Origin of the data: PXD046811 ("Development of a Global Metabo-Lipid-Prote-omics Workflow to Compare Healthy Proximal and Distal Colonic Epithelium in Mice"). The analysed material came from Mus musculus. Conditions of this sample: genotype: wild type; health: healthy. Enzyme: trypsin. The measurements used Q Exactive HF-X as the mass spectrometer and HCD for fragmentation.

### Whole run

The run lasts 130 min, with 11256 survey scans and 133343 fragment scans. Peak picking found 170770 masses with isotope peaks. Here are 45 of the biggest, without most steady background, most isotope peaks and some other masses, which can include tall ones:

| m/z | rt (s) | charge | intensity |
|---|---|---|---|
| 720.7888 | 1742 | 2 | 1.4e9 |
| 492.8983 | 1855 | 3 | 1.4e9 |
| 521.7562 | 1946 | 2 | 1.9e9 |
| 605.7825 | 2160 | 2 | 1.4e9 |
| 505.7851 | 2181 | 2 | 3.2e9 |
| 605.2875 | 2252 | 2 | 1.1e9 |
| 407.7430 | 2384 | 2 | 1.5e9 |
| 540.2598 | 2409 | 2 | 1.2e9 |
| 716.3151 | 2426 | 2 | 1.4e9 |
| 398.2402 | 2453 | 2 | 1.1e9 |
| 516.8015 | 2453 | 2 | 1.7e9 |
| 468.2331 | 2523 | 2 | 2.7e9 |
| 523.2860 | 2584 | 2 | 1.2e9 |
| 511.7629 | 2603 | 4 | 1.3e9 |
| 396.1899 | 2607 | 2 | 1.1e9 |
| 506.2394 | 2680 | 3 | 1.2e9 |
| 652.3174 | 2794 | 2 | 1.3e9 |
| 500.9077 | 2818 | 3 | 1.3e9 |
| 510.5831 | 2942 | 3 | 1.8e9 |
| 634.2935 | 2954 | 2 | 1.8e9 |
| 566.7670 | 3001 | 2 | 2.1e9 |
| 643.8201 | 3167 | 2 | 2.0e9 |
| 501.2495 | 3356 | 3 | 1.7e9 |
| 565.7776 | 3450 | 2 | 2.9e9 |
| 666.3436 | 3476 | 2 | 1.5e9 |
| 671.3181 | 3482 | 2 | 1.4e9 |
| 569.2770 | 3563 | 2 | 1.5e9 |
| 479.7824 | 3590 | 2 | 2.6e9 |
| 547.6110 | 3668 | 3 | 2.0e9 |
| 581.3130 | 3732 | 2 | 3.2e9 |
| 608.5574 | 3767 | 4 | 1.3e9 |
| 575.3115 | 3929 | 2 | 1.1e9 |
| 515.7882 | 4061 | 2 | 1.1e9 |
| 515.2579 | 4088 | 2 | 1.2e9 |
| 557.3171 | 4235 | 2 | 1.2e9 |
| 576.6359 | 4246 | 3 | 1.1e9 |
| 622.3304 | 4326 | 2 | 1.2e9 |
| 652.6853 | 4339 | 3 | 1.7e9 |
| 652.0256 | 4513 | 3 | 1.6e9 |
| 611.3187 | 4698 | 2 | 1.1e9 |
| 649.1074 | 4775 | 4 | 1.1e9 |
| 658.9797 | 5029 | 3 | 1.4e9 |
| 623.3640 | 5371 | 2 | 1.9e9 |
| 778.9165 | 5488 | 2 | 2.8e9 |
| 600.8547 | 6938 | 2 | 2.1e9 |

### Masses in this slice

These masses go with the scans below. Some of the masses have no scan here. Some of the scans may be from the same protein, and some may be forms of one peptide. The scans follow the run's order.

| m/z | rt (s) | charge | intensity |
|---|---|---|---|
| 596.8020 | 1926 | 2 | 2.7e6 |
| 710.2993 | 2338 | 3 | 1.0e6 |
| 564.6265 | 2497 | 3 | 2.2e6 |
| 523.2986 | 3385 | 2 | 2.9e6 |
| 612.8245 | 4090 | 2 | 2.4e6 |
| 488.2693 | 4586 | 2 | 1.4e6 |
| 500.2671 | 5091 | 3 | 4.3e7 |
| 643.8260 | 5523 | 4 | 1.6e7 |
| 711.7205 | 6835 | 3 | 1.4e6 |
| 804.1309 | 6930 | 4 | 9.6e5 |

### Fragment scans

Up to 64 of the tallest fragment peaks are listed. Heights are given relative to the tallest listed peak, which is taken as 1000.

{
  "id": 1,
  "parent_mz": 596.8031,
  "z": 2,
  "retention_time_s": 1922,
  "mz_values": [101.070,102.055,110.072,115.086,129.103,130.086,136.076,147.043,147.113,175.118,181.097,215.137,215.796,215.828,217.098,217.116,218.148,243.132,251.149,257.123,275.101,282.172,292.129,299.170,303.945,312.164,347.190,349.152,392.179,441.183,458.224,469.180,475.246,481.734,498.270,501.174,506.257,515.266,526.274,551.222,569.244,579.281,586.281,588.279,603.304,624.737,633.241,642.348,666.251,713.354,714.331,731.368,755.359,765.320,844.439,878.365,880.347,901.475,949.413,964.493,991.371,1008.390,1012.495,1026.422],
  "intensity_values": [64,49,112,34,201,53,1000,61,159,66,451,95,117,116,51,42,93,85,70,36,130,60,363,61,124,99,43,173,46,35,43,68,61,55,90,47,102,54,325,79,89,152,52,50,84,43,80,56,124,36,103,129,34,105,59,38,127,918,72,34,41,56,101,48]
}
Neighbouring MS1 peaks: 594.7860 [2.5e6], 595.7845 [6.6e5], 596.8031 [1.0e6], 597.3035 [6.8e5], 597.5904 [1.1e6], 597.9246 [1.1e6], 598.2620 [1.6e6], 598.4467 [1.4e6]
Fragment annotation:
  147.113 y1
  218.148 y2
  347.190 y3
  475.246 y4
  603.304 y5
  731.368 y6
  844.439 y7
  901.475 y8
  515.266 y9++
  292.129 b2
  349.152 b3
  129.103 y1-H2O
  130.086 y1-NH3
  458.224 y4-NH3
  586.281 y5-NH3
  713.354 y6-H2O
  714.331 y6-NH3
  1012.495 y9-NH3
  506.257 y9-H2O++
  275.101 b2-NH3
  588.279 precursor-NH3++
  257.123 internal QQ
  299.170 internal QGL
  101.070 imm(Q)
  102.055 imm(E)
  136.076 imm(Y)
Sequence: YQGLQQQEAK
Estimated probability: 99%
Apparently also in the isolation window: SRGPGAPC(cam)QDVDEC(cam)SR [z=3] - y1 175.118, y4 551.222, y5 666.251, y6 765.320, y7 880.347

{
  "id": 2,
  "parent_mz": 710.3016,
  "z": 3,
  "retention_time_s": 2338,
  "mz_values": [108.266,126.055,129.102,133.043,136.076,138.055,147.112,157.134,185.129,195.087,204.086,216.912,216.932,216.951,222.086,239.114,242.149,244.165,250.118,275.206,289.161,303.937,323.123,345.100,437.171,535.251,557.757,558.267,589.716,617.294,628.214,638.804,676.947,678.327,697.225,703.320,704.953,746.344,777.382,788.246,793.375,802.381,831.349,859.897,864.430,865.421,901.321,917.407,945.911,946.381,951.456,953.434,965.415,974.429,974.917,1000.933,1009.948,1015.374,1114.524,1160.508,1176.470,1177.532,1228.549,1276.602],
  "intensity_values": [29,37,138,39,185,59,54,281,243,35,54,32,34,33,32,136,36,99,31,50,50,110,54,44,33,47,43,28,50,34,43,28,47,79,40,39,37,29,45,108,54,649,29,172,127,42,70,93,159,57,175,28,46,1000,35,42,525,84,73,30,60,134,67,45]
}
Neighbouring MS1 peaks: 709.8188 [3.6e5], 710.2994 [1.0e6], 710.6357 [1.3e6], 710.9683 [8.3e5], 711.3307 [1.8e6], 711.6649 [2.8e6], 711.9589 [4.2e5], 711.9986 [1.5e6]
Fragment annotation:
  147.112 y1
  275.206 y2
  678.327 y5
  777.382 y6
  864.430 y7
  951.456 y8
  1114.524 y9
  557.757 y9++
  1228.549 y10
  831.349 y13++
  945.911 y15++
  239.114 b2
  628.214 b5
  788.246 b6
  901.321 b7
  1015.374 b8
  589.716 b9++
  129.102 y1-H2O
  133.043 imm(C(cam))
  136.076 imm(Y)
Sequence: THNDC(cam)C(cam)INYSSVC(cam)QDKK
Estimated probability: 99%

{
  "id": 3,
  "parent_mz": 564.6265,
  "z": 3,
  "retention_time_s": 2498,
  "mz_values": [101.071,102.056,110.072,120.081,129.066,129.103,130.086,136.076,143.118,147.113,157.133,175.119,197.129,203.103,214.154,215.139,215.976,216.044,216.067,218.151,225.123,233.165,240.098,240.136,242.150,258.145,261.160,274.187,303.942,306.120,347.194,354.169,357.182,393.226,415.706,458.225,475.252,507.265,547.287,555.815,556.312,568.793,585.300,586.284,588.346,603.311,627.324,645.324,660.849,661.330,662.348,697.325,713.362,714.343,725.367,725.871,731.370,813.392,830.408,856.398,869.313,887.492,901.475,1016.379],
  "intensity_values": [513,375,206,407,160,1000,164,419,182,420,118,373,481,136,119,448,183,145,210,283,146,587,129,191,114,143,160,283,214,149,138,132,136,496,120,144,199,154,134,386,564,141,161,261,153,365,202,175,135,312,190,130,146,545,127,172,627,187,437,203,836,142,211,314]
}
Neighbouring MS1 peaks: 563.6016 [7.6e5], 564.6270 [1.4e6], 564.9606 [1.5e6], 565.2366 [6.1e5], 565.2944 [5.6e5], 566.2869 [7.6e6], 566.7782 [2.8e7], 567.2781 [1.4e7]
Relative to scan 1, the neutral mass is about 499.27 Da heavier. The peaks in common include scan 1's y1, y2, y3, y4, y5, y6 and y8.
Fragment annotation:
  147.113 y1
  218.151 y2
  347.194 y3
  475.252 y4
  603.311 y5
  731.370 y6
  901.475 y8
  660.849 y11++
  725.367 y12++
  129.103 y1-H2O
  130.086 y1-NH3
  458.225 y4-NH3
  585.300 y5-H2O
  586.284 y5-NH3
  713.362 y6-H2O
  714.343 y6-NH3
  357.182 y6-H2O++
  225.123 b2-H2O
  354.169 b3-H2O
  645.324 b5-H2O
  830.408 b7-H2O
  415.706 b7-H2O++
  102.056 a1
  215.139 a2
  101.071 imm(Q)
  136.076 imm(Y)
  725.871 y12++ iso1
Sequence: ELEKYQGLQQQEAK
Estimated probability: 99%

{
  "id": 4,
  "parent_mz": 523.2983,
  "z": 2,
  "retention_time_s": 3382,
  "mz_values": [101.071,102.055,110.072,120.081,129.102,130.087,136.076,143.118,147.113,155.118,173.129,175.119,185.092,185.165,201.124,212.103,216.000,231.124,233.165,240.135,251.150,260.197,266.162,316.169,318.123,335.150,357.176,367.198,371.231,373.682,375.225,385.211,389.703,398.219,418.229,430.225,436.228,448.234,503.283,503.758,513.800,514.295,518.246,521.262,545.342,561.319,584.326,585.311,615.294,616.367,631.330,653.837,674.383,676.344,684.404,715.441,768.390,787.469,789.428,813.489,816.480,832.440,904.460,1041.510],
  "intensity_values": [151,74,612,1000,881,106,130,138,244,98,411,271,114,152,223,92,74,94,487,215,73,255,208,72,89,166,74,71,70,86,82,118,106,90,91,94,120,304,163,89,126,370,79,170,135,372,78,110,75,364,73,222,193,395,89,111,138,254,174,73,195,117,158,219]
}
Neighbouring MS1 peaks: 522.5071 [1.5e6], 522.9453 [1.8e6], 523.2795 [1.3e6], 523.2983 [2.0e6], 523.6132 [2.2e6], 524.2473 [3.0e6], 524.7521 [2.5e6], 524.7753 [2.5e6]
Fragment annotation:
  147.113 y1
  260.197 y2
  375.225 y3
  503.283 y4
  616.367 y5
  715.441 y6
  816.480 y7
  430.225 b4
  129.102 y1-H2O
  130.087 y1-NH3
  212.103 b2-H2O
  768.390 b7-H2O
  101.071 a1
  514.295 precursor-H2O++
Sequence: QTTVIQDLK
Estimated probability: 99%

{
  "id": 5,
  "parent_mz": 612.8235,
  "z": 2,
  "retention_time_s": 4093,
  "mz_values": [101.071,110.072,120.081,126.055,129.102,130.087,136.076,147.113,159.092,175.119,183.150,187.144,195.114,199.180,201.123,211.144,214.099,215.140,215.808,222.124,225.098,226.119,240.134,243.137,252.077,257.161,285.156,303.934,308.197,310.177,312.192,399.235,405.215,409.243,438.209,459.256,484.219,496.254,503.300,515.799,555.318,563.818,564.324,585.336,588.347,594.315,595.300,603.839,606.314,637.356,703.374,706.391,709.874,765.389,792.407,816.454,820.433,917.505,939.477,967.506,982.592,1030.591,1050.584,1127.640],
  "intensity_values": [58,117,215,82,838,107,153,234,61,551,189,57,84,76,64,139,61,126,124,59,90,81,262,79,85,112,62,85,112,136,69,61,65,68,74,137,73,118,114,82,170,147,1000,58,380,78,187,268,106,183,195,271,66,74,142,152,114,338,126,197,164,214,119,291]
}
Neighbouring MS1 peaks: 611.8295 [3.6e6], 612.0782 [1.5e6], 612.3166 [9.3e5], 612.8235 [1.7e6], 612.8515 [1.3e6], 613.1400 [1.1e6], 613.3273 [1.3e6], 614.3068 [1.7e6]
Fragment annotation:
  147.113 y1
  310.177 y2
  496.254 y3
  706.391 y5
  820.433 y6
  967.506 y7
  405.215 b3
  129.102 y1-H2O
  130.087 y1-NH3
  240.134 b2-H2O
  120.081 imm(F)
  136.076 imm(Y)
  159.092 imm(W)
Sequence: EKFNPLWYK
Estimated probability: 99%

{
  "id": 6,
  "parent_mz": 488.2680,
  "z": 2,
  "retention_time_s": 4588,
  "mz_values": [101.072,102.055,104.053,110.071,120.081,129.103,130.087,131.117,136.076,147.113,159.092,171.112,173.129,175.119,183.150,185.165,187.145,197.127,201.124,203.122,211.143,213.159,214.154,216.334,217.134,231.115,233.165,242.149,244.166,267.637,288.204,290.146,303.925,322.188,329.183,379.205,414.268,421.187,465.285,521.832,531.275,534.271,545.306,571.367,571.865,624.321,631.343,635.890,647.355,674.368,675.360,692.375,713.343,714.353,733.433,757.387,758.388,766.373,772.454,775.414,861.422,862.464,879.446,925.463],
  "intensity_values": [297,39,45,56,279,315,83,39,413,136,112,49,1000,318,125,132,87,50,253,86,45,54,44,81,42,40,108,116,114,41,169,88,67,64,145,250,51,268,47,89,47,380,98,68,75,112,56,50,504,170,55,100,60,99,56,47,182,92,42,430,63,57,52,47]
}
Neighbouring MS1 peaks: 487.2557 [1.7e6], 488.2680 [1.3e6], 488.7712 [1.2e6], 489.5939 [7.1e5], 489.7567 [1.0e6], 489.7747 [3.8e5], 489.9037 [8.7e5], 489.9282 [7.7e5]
Fragment annotation:
  175.119 y1
  290.146 y2
  421.187 y3
  534.271 y4
  267.637 y4++
  647.355 y5
  775.414 y6
  201.124 b2
  329.183 b3
  758.388 y6-NH3
  379.205 y6-H2O++
  173.129 a2
  214.154 internal LQ-CO
  242.149 internal LQ
  101.072 imm(Q)
  104.053 imm(M)
Sequence: SLQLLMDR
Estimated probability: 99%

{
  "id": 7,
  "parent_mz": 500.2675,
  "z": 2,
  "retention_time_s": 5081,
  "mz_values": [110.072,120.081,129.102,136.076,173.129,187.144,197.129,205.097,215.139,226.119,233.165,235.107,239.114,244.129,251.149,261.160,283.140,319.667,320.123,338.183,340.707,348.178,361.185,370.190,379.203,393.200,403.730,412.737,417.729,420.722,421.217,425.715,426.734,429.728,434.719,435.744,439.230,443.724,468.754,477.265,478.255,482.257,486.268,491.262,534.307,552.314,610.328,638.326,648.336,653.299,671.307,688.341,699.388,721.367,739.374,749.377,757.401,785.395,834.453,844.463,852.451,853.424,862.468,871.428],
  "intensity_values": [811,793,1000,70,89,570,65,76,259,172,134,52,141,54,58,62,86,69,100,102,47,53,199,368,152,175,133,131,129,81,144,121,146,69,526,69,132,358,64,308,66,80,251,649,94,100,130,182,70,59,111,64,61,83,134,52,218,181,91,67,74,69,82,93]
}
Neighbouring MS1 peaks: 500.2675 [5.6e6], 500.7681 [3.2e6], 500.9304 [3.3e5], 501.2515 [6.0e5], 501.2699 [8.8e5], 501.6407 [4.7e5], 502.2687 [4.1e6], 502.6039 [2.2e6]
Fragment annotation:
  648.336 y5
  785.395 y6
  393.200 y6++
  443.724 y7++
  215.139 b2
  853.424 b7
  129.102 y1-H2O
  434.719 y7-H2O++
  197.129 b2-H2O
  187.144 a2
  491.262 precursor-H2O++
  110.072 imm(H)
Sequence: ITHQEMIK
Estimated probability: 45%

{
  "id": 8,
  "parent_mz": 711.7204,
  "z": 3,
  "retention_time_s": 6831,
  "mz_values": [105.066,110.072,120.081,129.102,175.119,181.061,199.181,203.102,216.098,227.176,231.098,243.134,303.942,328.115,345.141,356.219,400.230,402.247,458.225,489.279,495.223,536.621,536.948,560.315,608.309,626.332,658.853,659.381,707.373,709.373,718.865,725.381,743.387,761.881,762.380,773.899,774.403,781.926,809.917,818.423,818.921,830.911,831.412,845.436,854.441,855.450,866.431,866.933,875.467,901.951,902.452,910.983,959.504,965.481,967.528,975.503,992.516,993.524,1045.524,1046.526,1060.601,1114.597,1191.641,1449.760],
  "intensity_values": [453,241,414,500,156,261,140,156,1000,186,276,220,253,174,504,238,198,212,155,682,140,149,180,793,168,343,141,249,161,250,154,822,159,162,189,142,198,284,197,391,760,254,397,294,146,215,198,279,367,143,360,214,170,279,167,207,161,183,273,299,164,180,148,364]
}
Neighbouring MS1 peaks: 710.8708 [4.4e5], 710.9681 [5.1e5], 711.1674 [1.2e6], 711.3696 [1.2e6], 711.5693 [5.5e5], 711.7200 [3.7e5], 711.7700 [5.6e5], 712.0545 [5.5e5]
Fragment annotation:
  495.223 y4
  608.309 y5
  707.373 y6
  967.528 y8
  1114.597 y9
  626.332 y10++
  1449.760 y12
  725.381 y12++
  781.926 y13++
  216.098 b2
  345.141 b3
  458.225 b4
  129.102 y1-H2O
  328.115 b3-NH3
  356.219 internal EIL
  743.387 internal PTHFFI
  110.072 imm(H)
  120.081 imm(F)
Sequence: SQEILIPTHFFIVLTSC(cam)K
Estimated probability: 98%

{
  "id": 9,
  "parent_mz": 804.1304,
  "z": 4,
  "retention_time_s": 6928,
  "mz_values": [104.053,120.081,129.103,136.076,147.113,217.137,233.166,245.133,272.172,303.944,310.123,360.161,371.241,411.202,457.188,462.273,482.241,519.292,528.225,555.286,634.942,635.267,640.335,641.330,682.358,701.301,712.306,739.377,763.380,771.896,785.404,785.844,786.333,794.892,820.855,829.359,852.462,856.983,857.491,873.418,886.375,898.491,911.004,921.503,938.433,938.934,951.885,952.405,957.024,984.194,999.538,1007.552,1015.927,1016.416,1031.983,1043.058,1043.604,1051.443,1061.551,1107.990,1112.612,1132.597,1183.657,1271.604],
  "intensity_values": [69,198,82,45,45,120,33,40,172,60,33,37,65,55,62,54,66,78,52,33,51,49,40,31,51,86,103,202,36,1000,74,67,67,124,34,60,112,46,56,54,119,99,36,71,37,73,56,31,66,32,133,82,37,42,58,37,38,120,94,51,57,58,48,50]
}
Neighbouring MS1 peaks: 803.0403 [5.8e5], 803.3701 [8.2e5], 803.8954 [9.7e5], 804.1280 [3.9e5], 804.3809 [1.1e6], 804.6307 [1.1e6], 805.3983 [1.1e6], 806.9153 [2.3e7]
Fragment annotation:
  147.113 y1
  462.273 y4
  519.292 y5
  682.358 y6
  739.377 y7
  852.462 y8
  999.538 y9
  1112.612 y10
  1183.657 y11
  873.418 y24+++
  712.306 b13++
  785.844 b14++
  829.359 b15++
  886.375 b16++
  951.885 b17++
  634.942 b17+++
  1015.927 b18++
  1051.443 b19++
  701.301 b19+++
  1107.990 b20++
  129.103 y1-H2O
  635.267 b6-H2O
  820.855 b15-NH3++
  104.053 imm(M)
  120.081 imm(F)
  136.076 imm(Y)
Sequence: KYC(cam)GSGFHGSDNLFSNMQALFIGYGPAFK
Estimated probability: 99%

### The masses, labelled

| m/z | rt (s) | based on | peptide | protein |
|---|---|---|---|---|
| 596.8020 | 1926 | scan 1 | YQGLQQQEAK | Eea1 |
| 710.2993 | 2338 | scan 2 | THNDC(cam)C(cam)INYSSVC(cam)QDKK | Enpp1 |
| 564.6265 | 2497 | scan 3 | ELEKYQGLQQQEAK | Eea1 |
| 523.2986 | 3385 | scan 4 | QTTVIQDLK | Eea1 |
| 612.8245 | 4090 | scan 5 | EKFNPLWYK | Enpp1 |
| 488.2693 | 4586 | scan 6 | SLQLLMDR | Eif3h |
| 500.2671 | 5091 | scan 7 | ITHQEMIK (only a guess) | Apip, if the peptide is right |
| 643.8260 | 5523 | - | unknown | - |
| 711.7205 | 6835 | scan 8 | SQEILIPTHFFIVLTSC(cam)K | Enpp1 |
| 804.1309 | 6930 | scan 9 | KYC(cam)GSGFHGSDNLFSNMQALFIGYGPAFK | Enpp1 |

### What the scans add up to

- Scans 1, 3 and 4: 3 peptides of Early endosome antigen 1 (Eea1, Q8BL66). These scans cover residues 112-125 and 203-211 of its 1411 residues.
- Scans 2, 5, 8 and 9: 4 peptides of Ectonucleotide pyrophosphatase/phosphodiesterase family member 1 (Enpp1, P06802). These scans cover residues 154-170, 276-284, 510-538 and 803-820 of its 906 residues.